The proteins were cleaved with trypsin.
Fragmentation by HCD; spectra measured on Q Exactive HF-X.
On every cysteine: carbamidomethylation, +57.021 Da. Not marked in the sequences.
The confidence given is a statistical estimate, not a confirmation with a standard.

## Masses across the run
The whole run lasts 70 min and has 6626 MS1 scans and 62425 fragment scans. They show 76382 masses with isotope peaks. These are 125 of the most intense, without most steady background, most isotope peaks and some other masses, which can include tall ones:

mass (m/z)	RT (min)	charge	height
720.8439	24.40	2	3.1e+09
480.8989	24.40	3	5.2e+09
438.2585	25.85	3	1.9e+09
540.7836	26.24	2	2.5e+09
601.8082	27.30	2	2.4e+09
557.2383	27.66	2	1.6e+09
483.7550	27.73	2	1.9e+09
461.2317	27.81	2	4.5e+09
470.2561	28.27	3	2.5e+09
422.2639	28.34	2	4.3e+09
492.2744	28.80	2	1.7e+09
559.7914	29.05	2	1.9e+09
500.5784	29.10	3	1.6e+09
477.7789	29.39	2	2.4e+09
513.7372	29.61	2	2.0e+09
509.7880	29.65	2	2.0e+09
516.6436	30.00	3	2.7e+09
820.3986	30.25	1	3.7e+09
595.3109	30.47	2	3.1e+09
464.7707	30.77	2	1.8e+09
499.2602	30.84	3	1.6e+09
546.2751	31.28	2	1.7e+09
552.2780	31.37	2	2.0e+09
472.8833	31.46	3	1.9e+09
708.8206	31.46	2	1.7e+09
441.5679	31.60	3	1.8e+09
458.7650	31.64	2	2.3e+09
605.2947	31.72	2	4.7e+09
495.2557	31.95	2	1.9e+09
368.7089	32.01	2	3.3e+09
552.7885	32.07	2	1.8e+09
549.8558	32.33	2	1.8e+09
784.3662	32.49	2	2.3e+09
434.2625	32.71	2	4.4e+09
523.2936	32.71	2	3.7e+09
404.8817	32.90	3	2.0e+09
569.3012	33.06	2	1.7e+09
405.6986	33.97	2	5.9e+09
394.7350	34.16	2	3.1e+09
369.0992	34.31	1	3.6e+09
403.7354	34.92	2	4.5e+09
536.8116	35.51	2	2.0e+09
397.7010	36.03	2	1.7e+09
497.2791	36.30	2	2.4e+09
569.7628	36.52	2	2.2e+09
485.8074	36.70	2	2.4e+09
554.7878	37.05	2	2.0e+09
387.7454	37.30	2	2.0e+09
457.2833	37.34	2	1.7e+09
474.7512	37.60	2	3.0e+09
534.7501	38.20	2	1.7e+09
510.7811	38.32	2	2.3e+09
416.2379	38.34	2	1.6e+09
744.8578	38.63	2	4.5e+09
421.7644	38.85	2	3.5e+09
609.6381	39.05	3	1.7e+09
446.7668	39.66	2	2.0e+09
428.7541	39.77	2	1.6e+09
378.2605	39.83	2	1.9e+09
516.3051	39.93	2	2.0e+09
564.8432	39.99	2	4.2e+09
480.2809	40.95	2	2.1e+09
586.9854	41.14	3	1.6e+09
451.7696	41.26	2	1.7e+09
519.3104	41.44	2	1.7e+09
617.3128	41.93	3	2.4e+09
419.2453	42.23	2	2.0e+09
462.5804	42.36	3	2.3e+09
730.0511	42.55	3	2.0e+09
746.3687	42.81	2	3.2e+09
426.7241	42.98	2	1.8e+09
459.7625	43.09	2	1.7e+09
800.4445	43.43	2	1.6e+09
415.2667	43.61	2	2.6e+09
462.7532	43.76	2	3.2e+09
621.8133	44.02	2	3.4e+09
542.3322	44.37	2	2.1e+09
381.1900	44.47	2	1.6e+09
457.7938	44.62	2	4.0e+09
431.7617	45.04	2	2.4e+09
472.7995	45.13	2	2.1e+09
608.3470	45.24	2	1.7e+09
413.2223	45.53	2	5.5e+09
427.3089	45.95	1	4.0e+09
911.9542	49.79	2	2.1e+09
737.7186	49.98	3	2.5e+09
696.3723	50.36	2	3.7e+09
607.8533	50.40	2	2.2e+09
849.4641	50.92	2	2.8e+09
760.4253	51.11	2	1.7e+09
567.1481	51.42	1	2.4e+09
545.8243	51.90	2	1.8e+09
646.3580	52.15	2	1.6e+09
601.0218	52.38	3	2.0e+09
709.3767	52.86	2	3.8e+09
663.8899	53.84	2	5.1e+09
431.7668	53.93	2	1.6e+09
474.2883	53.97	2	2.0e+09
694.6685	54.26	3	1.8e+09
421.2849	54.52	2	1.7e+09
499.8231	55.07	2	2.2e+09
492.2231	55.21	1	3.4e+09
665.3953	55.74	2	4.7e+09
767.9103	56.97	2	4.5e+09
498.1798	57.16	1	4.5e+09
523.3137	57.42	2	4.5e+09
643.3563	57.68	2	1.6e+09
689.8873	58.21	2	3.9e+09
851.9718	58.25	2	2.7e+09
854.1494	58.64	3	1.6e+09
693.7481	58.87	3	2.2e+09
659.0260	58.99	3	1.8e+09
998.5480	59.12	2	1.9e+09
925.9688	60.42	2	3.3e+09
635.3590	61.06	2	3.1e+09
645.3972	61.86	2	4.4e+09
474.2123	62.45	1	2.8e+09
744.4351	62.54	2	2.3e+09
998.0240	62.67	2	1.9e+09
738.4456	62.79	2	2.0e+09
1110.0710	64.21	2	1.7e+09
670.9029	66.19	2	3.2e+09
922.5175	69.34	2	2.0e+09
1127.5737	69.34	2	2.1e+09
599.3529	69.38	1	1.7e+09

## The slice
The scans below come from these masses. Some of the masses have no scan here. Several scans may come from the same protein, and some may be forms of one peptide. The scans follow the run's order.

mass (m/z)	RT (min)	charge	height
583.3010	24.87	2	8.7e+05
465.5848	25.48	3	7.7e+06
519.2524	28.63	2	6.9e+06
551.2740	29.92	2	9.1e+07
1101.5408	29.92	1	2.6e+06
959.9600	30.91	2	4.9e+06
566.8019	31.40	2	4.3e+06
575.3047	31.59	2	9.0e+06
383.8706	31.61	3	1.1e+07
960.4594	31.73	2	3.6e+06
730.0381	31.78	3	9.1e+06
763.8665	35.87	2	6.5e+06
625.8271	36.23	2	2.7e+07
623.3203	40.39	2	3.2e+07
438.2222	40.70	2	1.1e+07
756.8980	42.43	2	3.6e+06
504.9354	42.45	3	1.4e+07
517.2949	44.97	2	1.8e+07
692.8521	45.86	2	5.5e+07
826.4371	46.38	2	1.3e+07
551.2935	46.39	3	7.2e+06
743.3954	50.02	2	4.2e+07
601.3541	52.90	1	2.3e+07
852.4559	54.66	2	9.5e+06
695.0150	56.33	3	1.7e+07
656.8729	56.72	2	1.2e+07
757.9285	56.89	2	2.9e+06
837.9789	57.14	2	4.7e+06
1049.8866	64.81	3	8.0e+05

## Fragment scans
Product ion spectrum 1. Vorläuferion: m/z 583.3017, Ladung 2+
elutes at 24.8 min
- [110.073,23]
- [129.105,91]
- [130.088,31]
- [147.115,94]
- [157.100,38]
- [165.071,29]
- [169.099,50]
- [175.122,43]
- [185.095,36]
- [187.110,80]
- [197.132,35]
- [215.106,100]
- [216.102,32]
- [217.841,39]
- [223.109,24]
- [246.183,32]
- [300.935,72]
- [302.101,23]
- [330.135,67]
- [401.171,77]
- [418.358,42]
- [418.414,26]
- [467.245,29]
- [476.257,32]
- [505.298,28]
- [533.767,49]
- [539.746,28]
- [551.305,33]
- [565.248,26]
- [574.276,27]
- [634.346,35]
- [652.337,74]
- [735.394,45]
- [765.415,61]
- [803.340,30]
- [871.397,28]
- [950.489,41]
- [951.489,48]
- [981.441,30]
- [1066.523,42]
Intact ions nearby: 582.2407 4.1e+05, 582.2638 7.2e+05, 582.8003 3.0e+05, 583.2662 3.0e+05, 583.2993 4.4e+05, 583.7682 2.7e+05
Peaks accounted for: 147.12 (y1), 652.34 (y5), 765.42 (y6), 951.49 (y8), 476.26 (y8(2+)), 1066.52 (y9), 533.77 (y9(2+)), 215.11 (b2), 330.14 (b3), 401.17 (b4), 129.11 (y1-H2O), 130.09 (y1-NH3), 467.25 (y8-H2O(2+)), 187.11 (a2), 302.10 (internal-DDA)
Rank 1: VDDAITEM[+15.9949]KK
Posterior probability: 99%
Competing matches: none
Source protein: Transporter substrate-binding domain-containing protein (RAK27_02715, A0AAW9K2A5)

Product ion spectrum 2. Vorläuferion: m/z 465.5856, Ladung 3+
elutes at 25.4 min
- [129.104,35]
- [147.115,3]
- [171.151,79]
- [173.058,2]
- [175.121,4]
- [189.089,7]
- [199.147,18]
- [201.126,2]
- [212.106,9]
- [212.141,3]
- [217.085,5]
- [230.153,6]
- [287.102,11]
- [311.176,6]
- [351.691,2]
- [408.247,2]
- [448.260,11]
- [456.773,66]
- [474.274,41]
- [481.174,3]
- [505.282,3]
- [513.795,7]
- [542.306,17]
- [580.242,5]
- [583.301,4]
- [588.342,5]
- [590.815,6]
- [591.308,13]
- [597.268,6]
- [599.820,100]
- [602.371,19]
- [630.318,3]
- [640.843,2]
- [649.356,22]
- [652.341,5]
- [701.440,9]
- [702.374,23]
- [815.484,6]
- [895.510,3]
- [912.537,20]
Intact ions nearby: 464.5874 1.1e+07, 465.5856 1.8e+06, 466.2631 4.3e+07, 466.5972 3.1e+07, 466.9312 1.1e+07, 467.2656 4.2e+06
Relative to scan 1, this peptide measures about 229.15 Da heavier. The peaks in common include scan 1's y1 and y5. Moved by the same mass: that scan's b4 to 630.32 (b6 here).
Peaks accounted for: 147.12 (y1), 652.34 (y5), 583.30 (y10(2+)), 230.15 (b2), 630.32 (b6), 129.10 (y1-H2O), 588.34 (y5-CH4SO), 212.14 (b2-H2O)
Rank 1: TKVDDAITEM[+15.9949]KK
Posterior probability: 90%
Competing matches: none
Source protein: Transporter substrate-binding domain-containing protein (RAK27_02715, A0AAW9K2A5)

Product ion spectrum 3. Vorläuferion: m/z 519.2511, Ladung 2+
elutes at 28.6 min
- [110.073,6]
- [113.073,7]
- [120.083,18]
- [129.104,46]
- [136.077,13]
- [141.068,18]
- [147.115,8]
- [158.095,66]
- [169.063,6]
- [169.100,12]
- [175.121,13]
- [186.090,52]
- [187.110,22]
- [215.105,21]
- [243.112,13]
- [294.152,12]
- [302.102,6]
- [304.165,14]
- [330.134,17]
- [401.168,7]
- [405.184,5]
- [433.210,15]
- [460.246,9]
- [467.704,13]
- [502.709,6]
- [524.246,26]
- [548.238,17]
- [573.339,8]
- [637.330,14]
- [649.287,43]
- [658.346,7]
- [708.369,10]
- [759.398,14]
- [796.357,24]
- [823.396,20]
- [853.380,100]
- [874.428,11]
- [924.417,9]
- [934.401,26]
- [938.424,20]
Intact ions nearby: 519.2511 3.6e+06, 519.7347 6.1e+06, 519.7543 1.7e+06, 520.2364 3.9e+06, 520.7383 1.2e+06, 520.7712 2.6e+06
Against scan 1, this peptide measures about 128.10 Da lighter. The peaks in common include scan 1's b2, b3, b4 and y1. Moved by the same mass: scan 1's y5 to 524.25 (y4 here), y6 to 637.33 (y5 here), y8 to 823.40 (y7 here), y9 to 938.42 (y8 here).
Peaks accounted for: 147.12 (y1), 294.15 (y2), 524.25 (y4), 637.33 (y5), 708.37 (y6), 823.40 (y7), 938.42 (y8), 215.11 (b2), 330.13 (b3), 401.17 (b4), 129.10 (y1-H2O), 405.18 (y3-H2O), 460.25 (y4-CH4SO), 759.40 (y7-CH4SO), 874.43 (y8-CH4SO), 187.11 (a2), 302.10 (internal-DDA)
Rank 1: VDDAITEM[+15.9949]K
Posterior probability: 99%
Competing matches: none
Source protein: Transporter substrate-binding domain-containing protein (RAK27_02715, A0AAW9K2A5)
Probable co-eluting peptide: NAGFTDEER, charge 2, m/z 519.74; its peaks: 175.12 (y1), 186.09 (b2), 243.11 (b3), 304.17 (y2), 433.21 (y3), 548.24 (y4), 649.29 (y5), 796.36 (y6), 853.38 (y7), 924.42 (y8)

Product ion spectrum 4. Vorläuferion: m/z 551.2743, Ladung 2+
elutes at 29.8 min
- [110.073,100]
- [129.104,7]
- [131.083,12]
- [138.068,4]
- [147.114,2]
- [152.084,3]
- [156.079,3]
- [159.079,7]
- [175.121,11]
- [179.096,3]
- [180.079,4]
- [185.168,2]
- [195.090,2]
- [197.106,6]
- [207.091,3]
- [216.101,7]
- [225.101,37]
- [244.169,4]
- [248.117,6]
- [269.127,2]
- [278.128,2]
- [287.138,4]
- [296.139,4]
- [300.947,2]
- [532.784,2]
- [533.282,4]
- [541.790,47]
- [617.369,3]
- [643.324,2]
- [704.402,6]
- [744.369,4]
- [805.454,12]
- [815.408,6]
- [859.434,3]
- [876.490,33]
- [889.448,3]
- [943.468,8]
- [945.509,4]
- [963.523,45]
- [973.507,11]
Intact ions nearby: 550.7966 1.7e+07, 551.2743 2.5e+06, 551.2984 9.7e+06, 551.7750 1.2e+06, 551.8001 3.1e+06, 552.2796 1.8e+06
Peaks accounted for: 147.11 (y1), 643.32 (y5), 744.37 (y6), 815.41 (y7), 943.47 (y9), 159.08 (b2), 216.10 (b3), 287.14 (b4), 129.10 (y1-H2O), 269.13 (b4-H2O), 131.08 (a2)
Rank 1: SAGAATTTYMK
Posterior probability: 90%
Competing matches: none
Source protein: Transporter substrate-binding domain-containing protein (RAK27_02715, A0AAW9K2A5)
Probable co-eluting peptide: HSATSSLIER, charge 2, m/z 550.79; its peaks: 175.12 (y1), 225.10 (b2), 296.14 (b3), 617.37 (y5), 704.40 (y6), 805.45 (y7), 876.49 (y8), 963.52 (y9)

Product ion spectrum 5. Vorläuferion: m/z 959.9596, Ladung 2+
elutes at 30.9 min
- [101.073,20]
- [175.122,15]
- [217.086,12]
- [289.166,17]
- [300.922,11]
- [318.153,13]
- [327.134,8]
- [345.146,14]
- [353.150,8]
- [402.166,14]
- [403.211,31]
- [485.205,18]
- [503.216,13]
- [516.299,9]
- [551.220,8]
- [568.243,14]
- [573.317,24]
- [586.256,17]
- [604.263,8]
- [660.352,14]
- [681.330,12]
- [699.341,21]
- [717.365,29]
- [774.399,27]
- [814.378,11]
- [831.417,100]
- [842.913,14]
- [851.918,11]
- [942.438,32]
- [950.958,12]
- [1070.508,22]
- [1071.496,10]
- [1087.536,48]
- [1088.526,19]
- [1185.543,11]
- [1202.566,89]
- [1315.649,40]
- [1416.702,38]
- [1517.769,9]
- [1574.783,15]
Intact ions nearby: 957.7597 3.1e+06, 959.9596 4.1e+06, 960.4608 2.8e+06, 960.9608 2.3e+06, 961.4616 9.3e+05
Peaks accounted for: 175.12 (y1), 289.17 (y2), 403.21 (y3), 516.30 (y4), 573.32 (y5), 660.35 (y6), 717.37 (y7), 774.40 (y8), 831.42 (y9), 1087.54 (y11), 1202.57 (y12), 1315.65 (y13), 1416.70 (y14), 1517.77 (y15), 1574.78 (y16), 851.92 (y17(2+)), 217.09 (b2), 345.15 (b3), 402.17 (b4), 503.22 (b5), 604.26 (b6), 1070.51 (y11-NH3), 1185.54 (y12-NH3), 842.91 (y17-H2O(2+)), 327.13 (b3-H2O), 485.21 (b5-H2O), 586.26 (b6-H2O), 699.34 (b7-H2O), 814.38 (b8-H2O), 942.44 (b9-H2O), 950.96 (parent-H2O(2+)), 101.07 (imm Q)
Rank 1: TDQGTTLDQQGGGSGLNNR
Posterior probability: 99%
Competing matches: none
Source protein: GTPase HflX (hflX, A0AAW9JKV7)

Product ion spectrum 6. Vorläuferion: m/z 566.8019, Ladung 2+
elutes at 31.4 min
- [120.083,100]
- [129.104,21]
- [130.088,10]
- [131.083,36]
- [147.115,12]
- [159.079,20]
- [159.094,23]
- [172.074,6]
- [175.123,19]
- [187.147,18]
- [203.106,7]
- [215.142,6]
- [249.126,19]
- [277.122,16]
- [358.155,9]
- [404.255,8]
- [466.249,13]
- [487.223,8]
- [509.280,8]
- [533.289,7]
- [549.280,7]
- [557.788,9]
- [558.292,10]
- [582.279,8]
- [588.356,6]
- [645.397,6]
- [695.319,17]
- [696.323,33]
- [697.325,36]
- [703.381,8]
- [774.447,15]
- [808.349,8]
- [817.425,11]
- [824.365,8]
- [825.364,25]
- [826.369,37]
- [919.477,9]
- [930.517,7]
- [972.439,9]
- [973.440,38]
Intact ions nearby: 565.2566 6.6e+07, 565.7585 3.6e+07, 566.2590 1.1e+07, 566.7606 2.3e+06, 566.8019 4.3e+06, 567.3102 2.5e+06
Peaks accounted for: 147.12 (y1), 404.26 (y3), 645.40 (y5), 774.45 (y6), 509.28 (y8(2+)), 172.07 (b2), 358.16 (b3), 129.10 (y1-H2O), 130.09 (y1-NH3), 557.79 (parent-NH3(2+)), 159.09 (imm W), 558.29 (parent-NH3(2+) isotope)
Rank 1: NGWEQIKEK as its M+1 isotope
Posterior probability: 90%
Competing matches: none
Source protein: Transporter substrate-binding domain-containing protein (RAK27_02715, A0AAW9K2A5)

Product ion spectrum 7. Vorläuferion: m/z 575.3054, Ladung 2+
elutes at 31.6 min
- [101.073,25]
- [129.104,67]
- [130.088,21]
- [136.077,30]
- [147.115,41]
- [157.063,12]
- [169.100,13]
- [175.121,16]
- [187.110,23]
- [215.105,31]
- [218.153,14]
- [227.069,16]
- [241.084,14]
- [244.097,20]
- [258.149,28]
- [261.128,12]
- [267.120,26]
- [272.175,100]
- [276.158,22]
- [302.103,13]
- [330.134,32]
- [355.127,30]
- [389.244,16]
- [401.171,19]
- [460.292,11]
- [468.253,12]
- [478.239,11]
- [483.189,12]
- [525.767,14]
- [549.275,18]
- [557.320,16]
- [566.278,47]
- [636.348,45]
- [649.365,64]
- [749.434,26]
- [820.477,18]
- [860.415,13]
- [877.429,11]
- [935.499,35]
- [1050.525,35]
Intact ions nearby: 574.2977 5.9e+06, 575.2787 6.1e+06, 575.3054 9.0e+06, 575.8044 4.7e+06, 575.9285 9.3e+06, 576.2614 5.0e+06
Against scan 1, the neutral mass is about 15.99 Da lighter. The peaks in common include that scan's b2, b3, b4 and y1. Shifted by that mass, divided by the ion's charge: that scan's y5 to 636.35, y6 to 749.43, y8 to 935.50, y8(2+) to 468.25, y9 to 1050.53.
Peaks accounted for: 147.12 (y1), 636.35 (y5), 749.43 (y6), 820.48 (y7), 935.50 (y8), 468.25 (y8(2+)), 1050.53 (y9), 525.77 (y9(2+)), 215.11 (b2), 330.13 (b3), 401.17 (b4), 129.10 (y1-H2O), 130.09 (y1-NH3), 187.11 (a2), 302.10 (internal-DDA)
Rank 1: VDDAITEMKK
Posterior probability: 99%
Competing matches: none
Source protein: Transporter substrate-binding domain-containing protein (RAK27_02715, A0AAW9K2A5)

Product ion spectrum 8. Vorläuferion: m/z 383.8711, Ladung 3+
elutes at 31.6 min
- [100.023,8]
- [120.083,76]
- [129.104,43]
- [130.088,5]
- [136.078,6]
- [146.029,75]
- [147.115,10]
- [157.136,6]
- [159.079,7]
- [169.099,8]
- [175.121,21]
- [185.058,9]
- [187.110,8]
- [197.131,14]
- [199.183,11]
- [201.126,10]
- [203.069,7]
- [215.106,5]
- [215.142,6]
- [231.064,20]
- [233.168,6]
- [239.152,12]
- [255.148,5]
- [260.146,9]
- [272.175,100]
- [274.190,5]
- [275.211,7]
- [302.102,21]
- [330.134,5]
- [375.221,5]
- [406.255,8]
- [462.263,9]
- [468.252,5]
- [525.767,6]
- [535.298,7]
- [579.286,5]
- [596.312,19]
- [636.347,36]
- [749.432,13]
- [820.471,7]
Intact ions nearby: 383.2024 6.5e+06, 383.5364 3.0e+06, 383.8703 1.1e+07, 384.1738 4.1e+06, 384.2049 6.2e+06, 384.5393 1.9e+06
Same neutral mass as scan 7, in a different charge state and at about the same time. Recurring here: that scan's b2, b3, y1, y5, y6, y7, y8(2+) and y9(2+).
Peaks accounted for: 147.12 (y1), 275.21 (y2), 406.26 (y3), 535.30 (y4), 636.35 (y5), 749.43 (y6), 375.22 (y6(2+)), 820.47 (y7), 468.25 (y8(2+)), 525.77 (y9(2+)), 215.11 (b2), 330.13 (b3), 129.10 (y1-H2O), 130.09 (y1-NH3), 187.11 (a2)
Rank 1: VDDAITEMKK
Posterior probability: 99%
Competing matches: none
Source protein: Transporter substrate-binding domain-containing protein (RAK27_02715, A0AAW9K2A5)

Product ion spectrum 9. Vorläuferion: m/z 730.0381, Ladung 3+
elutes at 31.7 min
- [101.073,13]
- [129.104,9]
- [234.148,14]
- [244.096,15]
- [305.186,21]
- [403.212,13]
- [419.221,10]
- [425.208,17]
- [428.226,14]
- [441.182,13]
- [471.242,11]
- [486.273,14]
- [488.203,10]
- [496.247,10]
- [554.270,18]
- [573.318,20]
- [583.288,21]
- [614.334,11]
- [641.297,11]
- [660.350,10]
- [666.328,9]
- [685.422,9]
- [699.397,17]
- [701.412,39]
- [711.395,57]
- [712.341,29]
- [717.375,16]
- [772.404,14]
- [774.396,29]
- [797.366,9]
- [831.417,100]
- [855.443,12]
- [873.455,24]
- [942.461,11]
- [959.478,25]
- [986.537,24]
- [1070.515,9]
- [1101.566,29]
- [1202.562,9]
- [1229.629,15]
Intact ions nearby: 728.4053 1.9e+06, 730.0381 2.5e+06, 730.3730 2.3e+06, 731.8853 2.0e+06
Relative to scan 5, this peptide measures about 269.19 Da heavier. The peaks in common include that scan's y3, y5, y6, y7, y8, y9 and y12. Moved by the same mass: scan 5's b2 to 486.27 (b4 here), b3 to 614.33 (b5 here), b5 to 772.40 (b7 here), b6 to 873.46 (b8 here).
Peaks accounted for: 403.21 (y3), 573.32 (y5), 660.35 (y6), 717.38 (y7), 774.40 (y8), 831.42 (y9), 959.48 (y10), 1202.56 (y12), 486.27 (b4), 614.33 (b5), 772.40 (b7), 873.46 (b8), 986.54 (b9), 1101.57 (b10), 1229.63 (b11), 471.24 (y10-H2O(2+)), 1070.52 (y11-NH3), 855.44 (b8-H2O), 428.23 (b8-H2O(2+)), 244.10 (internal-DQ), 101.07 (imm Q)
Rank 1: LRTDQGTTLDQQGGGSGLNNR
Posterior probability: 99%
Competing matches: none
Source protein: GTPase HflX (hflX, A0AAW9JKV7)

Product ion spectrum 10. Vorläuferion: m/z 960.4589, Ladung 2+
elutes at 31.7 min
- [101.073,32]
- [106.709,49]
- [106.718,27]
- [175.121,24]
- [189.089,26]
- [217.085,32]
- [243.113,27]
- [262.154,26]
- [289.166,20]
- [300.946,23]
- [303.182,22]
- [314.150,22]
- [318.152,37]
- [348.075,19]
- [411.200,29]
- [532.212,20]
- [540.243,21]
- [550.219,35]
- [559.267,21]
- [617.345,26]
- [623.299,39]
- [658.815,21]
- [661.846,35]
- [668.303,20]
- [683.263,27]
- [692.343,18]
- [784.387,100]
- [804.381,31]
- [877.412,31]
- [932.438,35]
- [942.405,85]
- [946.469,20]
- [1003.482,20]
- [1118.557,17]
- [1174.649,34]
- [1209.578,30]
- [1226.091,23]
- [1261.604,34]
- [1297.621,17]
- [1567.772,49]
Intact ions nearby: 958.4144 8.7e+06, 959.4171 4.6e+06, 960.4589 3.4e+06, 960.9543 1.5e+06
Peaks accounted for: none made
Rank 1: no confident match

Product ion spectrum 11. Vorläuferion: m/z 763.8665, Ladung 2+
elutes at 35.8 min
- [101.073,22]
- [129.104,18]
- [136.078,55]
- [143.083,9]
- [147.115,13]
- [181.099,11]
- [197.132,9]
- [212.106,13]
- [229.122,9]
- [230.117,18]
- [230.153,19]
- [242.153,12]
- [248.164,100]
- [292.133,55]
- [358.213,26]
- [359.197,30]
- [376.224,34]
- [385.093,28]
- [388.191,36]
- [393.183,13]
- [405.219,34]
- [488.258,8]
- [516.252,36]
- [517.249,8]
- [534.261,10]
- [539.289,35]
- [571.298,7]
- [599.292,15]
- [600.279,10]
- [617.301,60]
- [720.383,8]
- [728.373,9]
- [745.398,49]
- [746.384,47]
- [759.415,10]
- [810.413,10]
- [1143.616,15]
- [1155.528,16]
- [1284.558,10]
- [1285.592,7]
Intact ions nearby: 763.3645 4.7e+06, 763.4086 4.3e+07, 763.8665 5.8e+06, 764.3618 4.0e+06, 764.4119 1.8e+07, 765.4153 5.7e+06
Peaks accounted for: 147.12 (y1), 248.16 (y2), 534.26 (y5), 810.41 (y7), 1155.53 (y10), 143.08 (b2), 242.15 (b3), 129.10 (y1-H2O), 230.15 (y2-H2O), 516.25 (y5-H2O), 136.08 (imm Y)
Rank 1: AAVESEEYLDNGTK as its M+1 isotope
Posterior probability: 99%
Competing matches: none
Source protein: GTPase HflX (hflX, A0AAW9JKV7)

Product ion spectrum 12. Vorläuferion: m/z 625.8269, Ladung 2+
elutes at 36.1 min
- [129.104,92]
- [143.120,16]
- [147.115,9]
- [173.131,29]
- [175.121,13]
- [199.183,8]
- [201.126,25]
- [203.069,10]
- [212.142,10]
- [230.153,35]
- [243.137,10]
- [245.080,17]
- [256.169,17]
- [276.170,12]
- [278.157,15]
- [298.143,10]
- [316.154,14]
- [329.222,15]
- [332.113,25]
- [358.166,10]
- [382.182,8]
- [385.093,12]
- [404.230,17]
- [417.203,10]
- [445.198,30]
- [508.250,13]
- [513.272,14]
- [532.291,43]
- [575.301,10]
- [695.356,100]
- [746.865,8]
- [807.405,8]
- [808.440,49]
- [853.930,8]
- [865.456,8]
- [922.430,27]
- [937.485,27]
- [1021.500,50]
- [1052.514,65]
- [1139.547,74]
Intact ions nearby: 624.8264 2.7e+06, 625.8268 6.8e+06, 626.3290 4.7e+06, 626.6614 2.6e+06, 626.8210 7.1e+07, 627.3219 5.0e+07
Relative to scan 2, the neutral mass is about 144.10 Da lighter. Recurring here: that scan's b2 and y1. Moved by the same mass: scan 2's y5 to 508.25 (y4 here).
Peaks accounted for: 147.12 (y1), 278.16 (y2), 508.25 (y4), 807.41 (y7), 922.43 (y8), 1021.50 (y9), 575.30 (y10(2+)), 230.15 (b2), 329.22 (b3), 129.10 (y1-H2O), 212.14 (b2-H2O)
Rank 1: TKVDDAITEMK
Posterior probability: 99%
Competing matches: none
Source protein: Transporter substrate-binding domain-containing protein (RAK27_02715, A0AAW9K2A5)
Probable co-eluting peptide: ISDELYQQTR, charge 2, m/z 626.82; its peaks: 175.12 (y1), 201.13 (b2), 276.17 (y2), 316.15 (b3), 404.23 (y3), 445.20 (b4), 532.29 (y4), 695.36 (y5), 808.44 (y6), 937.49 (y7), 1052.51 (y8), 1139.55 (y9)

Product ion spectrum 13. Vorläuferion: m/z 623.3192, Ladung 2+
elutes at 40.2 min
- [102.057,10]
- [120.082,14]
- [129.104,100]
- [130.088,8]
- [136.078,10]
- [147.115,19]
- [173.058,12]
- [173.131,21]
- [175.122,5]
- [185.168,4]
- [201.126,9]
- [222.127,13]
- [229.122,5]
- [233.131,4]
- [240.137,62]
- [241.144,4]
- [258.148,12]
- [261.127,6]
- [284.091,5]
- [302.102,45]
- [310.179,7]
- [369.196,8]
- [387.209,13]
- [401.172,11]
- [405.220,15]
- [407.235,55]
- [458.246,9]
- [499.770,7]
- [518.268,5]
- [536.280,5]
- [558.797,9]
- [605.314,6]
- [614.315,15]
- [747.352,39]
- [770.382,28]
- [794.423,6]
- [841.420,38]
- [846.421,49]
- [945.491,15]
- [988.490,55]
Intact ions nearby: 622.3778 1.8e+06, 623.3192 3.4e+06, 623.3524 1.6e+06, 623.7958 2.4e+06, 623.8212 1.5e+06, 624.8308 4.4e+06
Peaks accounted for: 147.12 (y1), 310.18 (y2), 407.24 (y3), 536.28 (y4), 770.38 (y6), 841.42 (y7), 988.49 (y8), 558.80 (y9(2+)), 258.15 (b2), 405.22 (b3), 129.10 (y1-H2O), 130.09 (y1-NH3), 518.27 (y4-H2O), 240.14 (b2-H2O), 387.21 (b3-H2O), 458.25 (b4-H2O), 605.31 (b5-H2O), 102.06 (a1), 614.32 (parent-H2O(2+)), 233.13 (internal-PY-CO), 261.13 (internal-PY), 120.08 (imm F), 136.08 (imm Y)
Rank 1: EKFAFSEPYK
Posterior probability: 99%
Competing matches: none
Source protein: Transporter substrate-binding domain-containing protein (RAK27_02715, A0AAW9K2A5)

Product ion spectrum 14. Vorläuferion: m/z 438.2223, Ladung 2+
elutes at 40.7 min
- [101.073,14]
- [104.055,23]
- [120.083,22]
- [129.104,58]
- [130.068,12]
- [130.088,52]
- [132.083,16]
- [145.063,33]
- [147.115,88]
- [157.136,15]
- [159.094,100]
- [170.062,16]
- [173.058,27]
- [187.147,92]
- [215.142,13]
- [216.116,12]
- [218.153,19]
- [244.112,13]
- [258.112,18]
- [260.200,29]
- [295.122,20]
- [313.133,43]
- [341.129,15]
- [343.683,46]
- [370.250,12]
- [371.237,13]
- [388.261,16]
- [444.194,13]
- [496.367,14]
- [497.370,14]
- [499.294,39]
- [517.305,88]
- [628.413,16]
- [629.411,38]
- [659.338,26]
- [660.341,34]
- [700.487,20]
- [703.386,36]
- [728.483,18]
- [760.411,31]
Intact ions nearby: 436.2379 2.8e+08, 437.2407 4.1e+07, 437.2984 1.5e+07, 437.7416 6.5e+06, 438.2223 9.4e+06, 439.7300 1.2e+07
Peaks accounted for: 147.12 (y1), 260.20 (y2), 388.26 (y3), 517.31 (y4), 703.39 (y5), 760.41 (y6), 173.06 (b2), 129.10 (y1-H2O), 130.09 (y1-NH3), 370.25 (y3-H2O), 371.24 (y3-NH3), 499.29 (y4-H2O), 343.68 (y5-NH3(2+)), 341.13 (b3-H2O), 145.06 (a2), 216.12 (internal-GW-CO), 244.11 (internal-GW), 258.11 (internal-EQ), 444.19 (internal-WEQ), 101.07 (imm Q), 159.09 (imm W)
Rank 1: N[+0.9840]GWEQIK
Posterior probability: 99%
Competing matches: none
Source protein: Transporter substrate-binding domain-containing protein (RAK27_02715, A0AAW9K2A5)

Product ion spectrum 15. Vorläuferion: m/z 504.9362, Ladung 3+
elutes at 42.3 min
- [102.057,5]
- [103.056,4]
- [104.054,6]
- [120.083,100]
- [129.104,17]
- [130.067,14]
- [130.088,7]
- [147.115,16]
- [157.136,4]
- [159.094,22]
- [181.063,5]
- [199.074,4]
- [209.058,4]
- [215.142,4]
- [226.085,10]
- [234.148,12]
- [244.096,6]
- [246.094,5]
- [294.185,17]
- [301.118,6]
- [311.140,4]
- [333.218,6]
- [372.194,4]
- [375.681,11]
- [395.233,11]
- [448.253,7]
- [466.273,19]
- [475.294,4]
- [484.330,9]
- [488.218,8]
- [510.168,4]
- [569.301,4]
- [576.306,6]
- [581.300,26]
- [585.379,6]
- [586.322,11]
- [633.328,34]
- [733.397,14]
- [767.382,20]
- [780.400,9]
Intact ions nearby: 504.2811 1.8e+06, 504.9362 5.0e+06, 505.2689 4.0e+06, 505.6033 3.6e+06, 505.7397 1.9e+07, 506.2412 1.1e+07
Peaks accounted for: 147.12 (y1), 234.15 (y2), 333.22 (y3), 576.31 (y6), 633.33 (y7), 780.40 (y8), 586.32 (b5), 733.40 (b6), 129.10 (y1-H2O), 130.09 (y1-NH3), 569.30 (b5-NH3), 301.12 (internal-GGAD), 102.06 (imm E), 120.08 (imm F)
Rank 1: KLSEQFFGGADVSK
Posterior probability: 99%
Competing matches: none
Source protein: Transporter substrate-binding domain-containing protein (RAK27_02715, A0AAW9K2A5)
Probable co-eluting peptide: ENWDATFK, charge 2, m/z 505.74; its peaks: 244.10 (b2), 294.19 (y2), 395.23 (y3), 466.27 (y4), 581.30 (y5), 767.38 (y6)

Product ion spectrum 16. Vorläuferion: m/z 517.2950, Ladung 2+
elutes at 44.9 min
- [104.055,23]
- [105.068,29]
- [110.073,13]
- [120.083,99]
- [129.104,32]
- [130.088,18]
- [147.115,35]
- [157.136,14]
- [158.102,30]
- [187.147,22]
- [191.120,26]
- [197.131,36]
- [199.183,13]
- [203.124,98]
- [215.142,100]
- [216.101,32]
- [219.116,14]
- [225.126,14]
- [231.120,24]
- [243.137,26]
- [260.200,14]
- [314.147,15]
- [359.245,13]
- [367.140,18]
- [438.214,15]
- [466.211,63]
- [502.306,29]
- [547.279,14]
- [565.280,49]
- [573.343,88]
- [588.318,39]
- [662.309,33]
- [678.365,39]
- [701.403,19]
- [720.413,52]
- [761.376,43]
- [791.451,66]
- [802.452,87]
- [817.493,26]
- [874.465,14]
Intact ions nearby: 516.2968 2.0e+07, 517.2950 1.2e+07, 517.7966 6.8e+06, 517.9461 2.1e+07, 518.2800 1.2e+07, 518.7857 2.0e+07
Peaks accounted for: 147.12 (y1), 260.20 (y2), 502.31 (y4), 573.34 (y5), 720.41 (y6), 791.45 (y7), 243.14 (b2), 129.10 (y1-H2O), 130.09 (y1-NH3), 225.13 (b2-H2O), 215.14 (a2), 120.08 (imm F)
Rank 1: ELAFANQLK
Posterior probability: 99%
Competing matches: none
Source protein: GTPase HflX (hflX, A0AAW9JKV7)
Probable co-eluting peptide: HDNVVLIVDEEAAK, charge 3, m/z 517.95; its peaks: 367.14 (b3), 466.21 (b4), 547.28 (y5), 565.28 (b5), 662.31 (y6), 678.37 (b6), 761.38 (y7), 874.47 (y8)

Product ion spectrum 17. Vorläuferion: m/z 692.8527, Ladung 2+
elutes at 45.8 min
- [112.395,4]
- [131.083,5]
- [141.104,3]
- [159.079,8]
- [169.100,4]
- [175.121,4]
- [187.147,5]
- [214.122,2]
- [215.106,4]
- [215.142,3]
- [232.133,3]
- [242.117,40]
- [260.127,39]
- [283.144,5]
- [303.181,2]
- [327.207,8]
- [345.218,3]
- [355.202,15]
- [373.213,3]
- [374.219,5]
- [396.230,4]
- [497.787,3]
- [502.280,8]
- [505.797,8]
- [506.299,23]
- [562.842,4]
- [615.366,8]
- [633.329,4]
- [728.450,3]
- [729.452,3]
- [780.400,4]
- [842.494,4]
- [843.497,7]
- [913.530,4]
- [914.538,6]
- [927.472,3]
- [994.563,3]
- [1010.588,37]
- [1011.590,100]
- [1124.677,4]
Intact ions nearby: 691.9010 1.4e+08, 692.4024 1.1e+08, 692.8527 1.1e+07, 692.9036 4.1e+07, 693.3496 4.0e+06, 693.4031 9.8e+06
Peaks accounted for: 633.33 (y7), 780.40 (y8), 927.47 (y9)
Rank 1: LSEQFFGGADVSK
Posterior probability: 90%
Competing matches: none
Source protein: Transporter substrate-binding domain-containing protein (RAK27_02715, A0AAW9K2A5)

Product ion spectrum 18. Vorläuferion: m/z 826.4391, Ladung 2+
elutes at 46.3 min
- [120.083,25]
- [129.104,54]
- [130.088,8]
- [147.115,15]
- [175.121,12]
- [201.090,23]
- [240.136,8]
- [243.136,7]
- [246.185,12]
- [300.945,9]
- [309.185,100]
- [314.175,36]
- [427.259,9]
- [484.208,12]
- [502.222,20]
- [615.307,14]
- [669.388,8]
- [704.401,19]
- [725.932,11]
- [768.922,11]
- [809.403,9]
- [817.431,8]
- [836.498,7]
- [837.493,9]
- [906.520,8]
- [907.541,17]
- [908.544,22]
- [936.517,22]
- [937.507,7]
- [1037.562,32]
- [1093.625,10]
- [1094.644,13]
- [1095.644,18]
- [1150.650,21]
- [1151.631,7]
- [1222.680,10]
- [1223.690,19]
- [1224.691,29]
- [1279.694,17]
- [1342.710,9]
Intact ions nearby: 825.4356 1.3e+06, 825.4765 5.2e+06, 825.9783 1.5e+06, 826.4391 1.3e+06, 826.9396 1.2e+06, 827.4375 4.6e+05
Peaks accounted for: 147.12 (y1), 246.19 (y2), 936.52 (y8), 1037.56 (y9), 1150.65 (y10), 1279.69 (y11), 704.40 (y12(2+)), 768.92 (y13(2+)), 502.22 (b4), 615.31 (b5), 129.10 (y1-H2O), 130.09 (y1-NH3), 484.21 (b4-H2O), 817.43 (parent-H2O(2+))
Rank 1: DEKELTGYEVEIVK
Posterior probability: 99%
Competing matches: none
Source protein: Transporter substrate-binding domain-containing protein (RAK27_02715, A0AAW9K2A5)

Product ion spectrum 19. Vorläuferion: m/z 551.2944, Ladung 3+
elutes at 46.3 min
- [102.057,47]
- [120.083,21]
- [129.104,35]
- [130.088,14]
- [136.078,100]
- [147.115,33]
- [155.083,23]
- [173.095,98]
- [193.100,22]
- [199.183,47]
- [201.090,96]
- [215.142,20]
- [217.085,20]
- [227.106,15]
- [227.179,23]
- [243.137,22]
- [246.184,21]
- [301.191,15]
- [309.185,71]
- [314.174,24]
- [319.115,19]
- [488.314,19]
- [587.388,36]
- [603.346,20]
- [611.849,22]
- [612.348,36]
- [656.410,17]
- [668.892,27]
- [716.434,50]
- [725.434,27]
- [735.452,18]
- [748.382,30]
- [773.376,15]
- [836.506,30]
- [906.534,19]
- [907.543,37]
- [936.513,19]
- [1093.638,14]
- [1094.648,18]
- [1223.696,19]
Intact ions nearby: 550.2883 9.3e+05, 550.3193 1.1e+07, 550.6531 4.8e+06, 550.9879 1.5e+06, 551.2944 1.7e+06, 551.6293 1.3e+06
The same neutral mass as scan 18, at another charge and at about the same time. The peaks in common include that scan's y1, y2 and y8.
Peaks accounted for: 147.12 (y1), 246.18 (y2), 488.31 (y4), 587.39 (y5), 716.43 (y6), 936.51 (y8), 773.38 (b7), 129.10 (y1-H2O), 130.09 (y1-NH3), 217.09 (a2), 102.06 (imm E), 136.08 (imm Y)
Rank 1: DEKELTGYEVEIVK
Posterior probability: 90%
Competing matches: none
Source protein: Transporter substrate-binding domain-containing protein (RAK27_02715, A0AAW9K2A5)

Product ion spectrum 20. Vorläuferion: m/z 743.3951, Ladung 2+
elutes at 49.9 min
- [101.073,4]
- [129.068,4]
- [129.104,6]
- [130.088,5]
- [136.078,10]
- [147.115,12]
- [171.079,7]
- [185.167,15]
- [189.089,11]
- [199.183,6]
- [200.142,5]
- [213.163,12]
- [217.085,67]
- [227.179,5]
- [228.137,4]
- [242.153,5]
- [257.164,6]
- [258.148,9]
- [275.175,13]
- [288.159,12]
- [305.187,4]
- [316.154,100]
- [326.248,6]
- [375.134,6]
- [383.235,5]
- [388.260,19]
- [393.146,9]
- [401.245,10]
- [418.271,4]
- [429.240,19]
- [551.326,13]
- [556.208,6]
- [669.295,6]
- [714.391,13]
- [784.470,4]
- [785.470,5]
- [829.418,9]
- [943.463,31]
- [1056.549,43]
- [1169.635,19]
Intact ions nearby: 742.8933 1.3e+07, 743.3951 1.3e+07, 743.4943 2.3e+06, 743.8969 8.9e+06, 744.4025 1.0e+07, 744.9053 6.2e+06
Peaks accounted for: 147.12 (y1), 275.18 (y2), 388.26 (y3), 551.33 (y4), 714.39 (y5), 829.42 (y6), 943.46 (y7), 1056.55 (y8), 1169.64 (y9), 217.09 (b2), 316.15 (b3), 429.24 (b4), 129.10 (y1-H2O), 130.09 (y1-NH3), 257.16 (y2-H2O), 258.15 (y2-NH3), 189.09 (a2), 288.16 (a3), 401.25 (a4), 185.17 (internal-VI-CO), 199.18 (internal-IL-CO), 200.14 (internal-LN-CO), 213.16 (internal-VI), 227.18 (internal-IL), 228.14 (internal-LN), 242.15 (internal-LQ), 326.25 (internal-VIL), 393.15 (internal-NDY), 556.21 (internal-NDYY), 101.07 (imm Q), 136.08 (imm Y)
Rank 1: TDVILNDYYLQK as its M+1 isotope
Posterior probability: 99%
Competing matches: none
Source protein: Transporter substrate-binding domain-containing protein (RAK27_02715, A0AAW9K2A5)

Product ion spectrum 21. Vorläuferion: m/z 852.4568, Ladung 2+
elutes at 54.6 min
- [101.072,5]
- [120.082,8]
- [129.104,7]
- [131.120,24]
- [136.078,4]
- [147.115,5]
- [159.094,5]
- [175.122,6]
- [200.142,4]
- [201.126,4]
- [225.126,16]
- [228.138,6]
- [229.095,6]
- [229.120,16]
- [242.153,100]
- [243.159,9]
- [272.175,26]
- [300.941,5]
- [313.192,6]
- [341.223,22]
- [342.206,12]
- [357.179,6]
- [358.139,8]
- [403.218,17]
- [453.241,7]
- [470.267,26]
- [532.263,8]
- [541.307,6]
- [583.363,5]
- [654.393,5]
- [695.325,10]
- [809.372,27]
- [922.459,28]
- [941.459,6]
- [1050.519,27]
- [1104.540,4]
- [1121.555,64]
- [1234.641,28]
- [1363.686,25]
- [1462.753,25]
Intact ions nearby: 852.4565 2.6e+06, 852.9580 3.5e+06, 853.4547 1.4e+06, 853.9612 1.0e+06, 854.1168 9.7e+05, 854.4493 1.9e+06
Peaks accounted for: 175.12 (y1), 272.18 (y2), 403.22 (y3), 532.26 (y4), 695.33 (y5), 809.37 (y6), 922.46 (y7), 1050.52 (y8), 1121.56 (y9), 1234.64 (y10), 1363.69 (y11), 1462.75 (y12), 242.15 (b2), 341.22 (b3), 470.27 (b4), 654.39 (b6), 225.13 (b2-NH3), 453.24 (b4-NH3), 200.14 (internal-QV-CO), 201.13 (internal-VE-CO), 228.14 (internal-QV), 229.12 (internal-VE), 313.19 (internal-IAQ), 342.21 (internal-VEI), 357.18 (internal-QVE), 101.07 (imm Q), 136.08 (imm Y)
Rank 1: LQVEIAQLNYEMPR
Posterior probability: 99%
Competing matches: none
Source protein: GTPase HflX (hflX, A0AAW9JKV7)

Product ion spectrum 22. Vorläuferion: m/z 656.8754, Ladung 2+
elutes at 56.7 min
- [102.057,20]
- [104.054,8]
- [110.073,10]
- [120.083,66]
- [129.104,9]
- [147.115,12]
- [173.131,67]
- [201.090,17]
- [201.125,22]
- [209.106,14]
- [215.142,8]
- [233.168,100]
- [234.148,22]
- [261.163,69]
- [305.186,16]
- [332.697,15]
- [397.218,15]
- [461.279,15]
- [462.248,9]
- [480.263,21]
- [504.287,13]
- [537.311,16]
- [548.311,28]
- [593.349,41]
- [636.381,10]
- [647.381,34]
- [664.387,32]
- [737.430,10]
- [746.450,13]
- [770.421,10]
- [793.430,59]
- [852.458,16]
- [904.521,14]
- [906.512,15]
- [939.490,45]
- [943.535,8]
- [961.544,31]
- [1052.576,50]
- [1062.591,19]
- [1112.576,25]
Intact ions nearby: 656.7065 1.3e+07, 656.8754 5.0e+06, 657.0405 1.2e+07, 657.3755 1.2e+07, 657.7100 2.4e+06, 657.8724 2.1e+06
Peaks accounted for: 147.12 (y1), 234.15 (y2), 537.31 (y5), 636.38 (y6), 737.43 (y7), 852.46 (y8), 939.49 (y9), 1052.58 (y10), 261.16 (b2), 461.28 (b4), 129.10 (y1-H2O), 233.17 (a2), 173.13 (internal-LS-CO), 201.13 (internal-LS), 120.08 (imm F)
Rank 1: FLLSDTVGFVSK
Posterior probability: 90%
Competing matches: none
Source protein: GTPase HflX (hflX, A0AAW9JKV7)

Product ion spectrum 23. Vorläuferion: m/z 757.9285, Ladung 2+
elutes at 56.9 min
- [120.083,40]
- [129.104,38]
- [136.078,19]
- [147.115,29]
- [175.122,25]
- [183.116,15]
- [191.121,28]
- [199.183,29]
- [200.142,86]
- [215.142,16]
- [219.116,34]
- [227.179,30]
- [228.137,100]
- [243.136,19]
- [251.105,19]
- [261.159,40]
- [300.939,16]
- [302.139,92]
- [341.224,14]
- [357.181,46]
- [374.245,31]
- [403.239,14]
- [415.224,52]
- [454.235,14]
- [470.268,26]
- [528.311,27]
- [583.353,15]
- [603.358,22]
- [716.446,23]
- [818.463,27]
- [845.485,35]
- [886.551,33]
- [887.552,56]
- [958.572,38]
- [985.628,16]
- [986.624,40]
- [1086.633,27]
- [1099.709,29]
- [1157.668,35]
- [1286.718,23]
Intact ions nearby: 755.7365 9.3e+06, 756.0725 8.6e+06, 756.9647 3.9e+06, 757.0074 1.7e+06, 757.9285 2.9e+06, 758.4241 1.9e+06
Peaks accounted for: 175.12 (y1), 403.24 (y3), 603.36 (y5), 716.45 (y6), 845.49 (y7), 958.57 (y8), 1086.63 (y9), 1157.67 (y10), 1286.72 (y11), 228.14 (b2), 357.18 (b3), 200.14 (a2)
Rank 1: NLEAQLELTVIDR as its M+1 isotope
Posterior probability: 99%
Competing matches: none
Source protein: GTPase HflX (hflX, A0AAW9JKV7)

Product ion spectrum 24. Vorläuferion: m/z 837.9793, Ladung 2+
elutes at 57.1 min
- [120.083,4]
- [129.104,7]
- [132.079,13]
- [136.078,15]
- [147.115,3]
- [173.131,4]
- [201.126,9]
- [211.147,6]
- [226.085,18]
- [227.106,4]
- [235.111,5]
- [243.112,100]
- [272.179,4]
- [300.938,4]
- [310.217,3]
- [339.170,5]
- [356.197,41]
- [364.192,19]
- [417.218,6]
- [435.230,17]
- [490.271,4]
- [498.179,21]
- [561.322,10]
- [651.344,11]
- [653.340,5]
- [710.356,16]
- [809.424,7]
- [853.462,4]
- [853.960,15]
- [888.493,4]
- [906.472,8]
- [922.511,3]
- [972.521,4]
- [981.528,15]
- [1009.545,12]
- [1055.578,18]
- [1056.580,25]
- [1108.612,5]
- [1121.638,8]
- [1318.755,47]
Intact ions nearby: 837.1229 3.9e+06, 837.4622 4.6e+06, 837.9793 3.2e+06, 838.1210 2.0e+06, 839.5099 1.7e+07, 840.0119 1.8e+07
Peaks accounted for: 147.12 (y1), 490.27 (y5), 653.34 (y6), 710.36 (y7), 809.42 (y8), 922.51 (y9), 1009.55 (y10), 1108.61 (y11), 1318.76 (y13), 243.11 (b2), 356.20 (b3), 129.10 (y1-H2O), 226.09 (b2-NH3), 339.17 (b3-NH3), 173.13 (internal-SL-CO), 201.13 (internal-SL), 211.15 (internal-IP), 310.22 (internal-PLV), 136.08 (imm Y)
Rank 1: NQIPLVSLVGYTNAGK as its M+1 isotope
Posterior probability: 99%
Competing matches: none
Source protein: GTPase HflX (hflX, A0AAW9JKV7)

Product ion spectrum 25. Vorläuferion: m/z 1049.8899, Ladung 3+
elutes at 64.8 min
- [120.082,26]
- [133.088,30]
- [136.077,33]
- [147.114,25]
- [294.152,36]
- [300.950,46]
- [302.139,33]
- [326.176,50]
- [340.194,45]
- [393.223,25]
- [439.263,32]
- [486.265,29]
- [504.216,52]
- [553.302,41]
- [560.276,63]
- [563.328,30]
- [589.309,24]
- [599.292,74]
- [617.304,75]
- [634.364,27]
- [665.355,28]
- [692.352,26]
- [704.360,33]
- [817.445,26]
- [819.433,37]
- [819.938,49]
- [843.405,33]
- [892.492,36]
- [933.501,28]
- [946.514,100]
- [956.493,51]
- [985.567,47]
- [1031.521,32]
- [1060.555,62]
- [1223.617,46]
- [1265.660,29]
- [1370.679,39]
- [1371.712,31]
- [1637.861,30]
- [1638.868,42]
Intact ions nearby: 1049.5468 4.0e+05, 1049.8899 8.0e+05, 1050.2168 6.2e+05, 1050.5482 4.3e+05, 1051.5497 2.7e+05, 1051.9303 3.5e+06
Peaks accounted for: 147.11 (y1), 294.15 (y2), 393.22 (y3), 563.33 (y5), 634.36 (y6), 946.51 (y9), 1060.56 (y10), 1223.62 (y11), 1370.68 (y12), 1637.86 (y15), 819.43 (y15(2+)), 504.22 (b5), 617.30 (b6), 843.41 (b8), 956.49 (b9), 599.29 (b6-H2O), 589.31 (a6), 302.14 (internal-ATE), 326.18 (internal-PVE), 439.26 (internal-EIPV), 553.30 (internal-PVEIN), 665.36 (internal-PEIPVE), 692.35 (internal-PGLFYN), 120.08 (imm F), 136.08 (imm Y), 819.94 (y15(2+) isotope), 1638.87 (y15 isotope)
Rank 1: MATEALPEIPVEINPGLFYNPSQAGLVM[+15.9949]K as its M+2 isotope
Posterior probability: 75%
Competing matches: MATEALPEIPVEIN[+0.9840]PGLFYNPSQAGLVM[+15.9949]K as its M+1 isotope, probability 20%
The extra dalton could be deamidation or an isotope peak.
Source protein: Transporter substrate-binding domain-containing protein (RAK27_02715, A0AAW9K2A5)

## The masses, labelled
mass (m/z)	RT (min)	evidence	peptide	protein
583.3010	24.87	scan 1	VDDAITEM[+15.9949]KK	Transporter substrate-binding domain-containing protein (A0AAW9K2A5)
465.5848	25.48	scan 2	TKVDDAITEM[+15.9949]KK	Transporter substrate-binding domain-containing protein (A0AAW9K2A5)
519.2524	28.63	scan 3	VDDAITEM[+15.9949]K	Transporter substrate-binding domain-containing protein (A0AAW9K2A5)
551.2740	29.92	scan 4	SAGAATTTYMK	Transporter substrate-binding domain-containing protein (A0AAW9K2A5)
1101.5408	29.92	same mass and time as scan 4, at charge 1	SAGAATTTYMK	Transporter substrate-binding domain-containing protein (A0AAW9K2A5)
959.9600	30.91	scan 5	TDQGTTLDQQGGGSGLNNR	hflX
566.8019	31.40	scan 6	NGWEQIKEK as its M+1 isotope	Transporter substrate-binding domain-containing protein (A0AAW9K2A5)
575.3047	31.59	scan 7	VDDAITEMKK	Transporter substrate-binding domain-containing protein (A0AAW9K2A5)
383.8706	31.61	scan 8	VDDAITEMKK	Transporter substrate-binding domain-containing protein (A0AAW9K2A5)
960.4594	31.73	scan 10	unassigned	-
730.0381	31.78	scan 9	LRTDQGTTLDQQGGGSGLNNR	hflX
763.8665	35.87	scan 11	AAVESEEYLDNGTK as its M+1 isotope	hflX
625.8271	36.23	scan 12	TKVDDAITEMK	Transporter substrate-binding domain-containing protein (A0AAW9K2A5)
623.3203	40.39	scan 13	EKFAFSEPYK	Transporter substrate-binding domain-containing protein (A0AAW9K2A5)
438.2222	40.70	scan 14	N[+0.9840]GWEQIK	Transporter substrate-binding domain-containing protein (A0AAW9K2A5)
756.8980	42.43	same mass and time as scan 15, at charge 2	KLSEQFFGGADVSK	Transporter substrate-binding domain-containing protein (A0AAW9K2A5)
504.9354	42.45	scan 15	KLSEQFFGGADVSK	Transporter substrate-binding domain-containing protein (A0AAW9K2A5)
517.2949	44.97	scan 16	ELAFANQLK	hflX
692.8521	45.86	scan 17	LSEQFFGGADVSK	Transporter substrate-binding domain-containing protein (A0AAW9K2A5)
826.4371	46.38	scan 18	DEKELTGYEVEIVK	Transporter substrate-binding domain-containing protein (A0AAW9K2A5)
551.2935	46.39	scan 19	DEKELTGYEVEIVK	Transporter substrate-binding domain-containing protein (A0AAW9K2A5)
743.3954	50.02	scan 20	TDVILNDYYLQK as its M+1 isotope	Transporter substrate-binding domain-containing protein (A0AAW9K2A5)
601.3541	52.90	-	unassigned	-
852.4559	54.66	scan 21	LQVEIAQLNYEMPR	hflX
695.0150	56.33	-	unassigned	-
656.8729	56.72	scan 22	FLLSDTVGFVSK	hflX
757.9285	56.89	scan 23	NLEAQLELTVIDR as its M+1 isotope	hflX
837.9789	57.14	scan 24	NQIPLVSLVGYTNAGK as its M+1 isotope	hflX
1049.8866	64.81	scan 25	MATEALPEIPVEINPGLFYNPSQAGLVM[+15.9949]K as its M+2 isotope (uncertain)	Transporter substrate-binding domain-containing protein (A0AAW9K2A5)

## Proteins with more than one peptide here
- Scans 1, 2, 3, 4, 6, 7, 8, 12, 13, 14, 15, 17, 18, 19, 20 and 25: 13 peptides of Transporter substrate-binding domain-containing protein (RAK27_02715, A0AAW9K2A5). These scans cover residues 39-47, 67-80, 124-133, 160-170, 199-239, 247-258 and 264-277 of its 290 residues.
- Scans 5, 9, 11, 16, 21, 22, 23 and 24: 8 peptides of GTPase HflX (hflX, A0AAW9JKV7). These scans cover residues 26-34, 85-97, 116-150, 192-207, 251-262 and 386-399 of its 420 residues.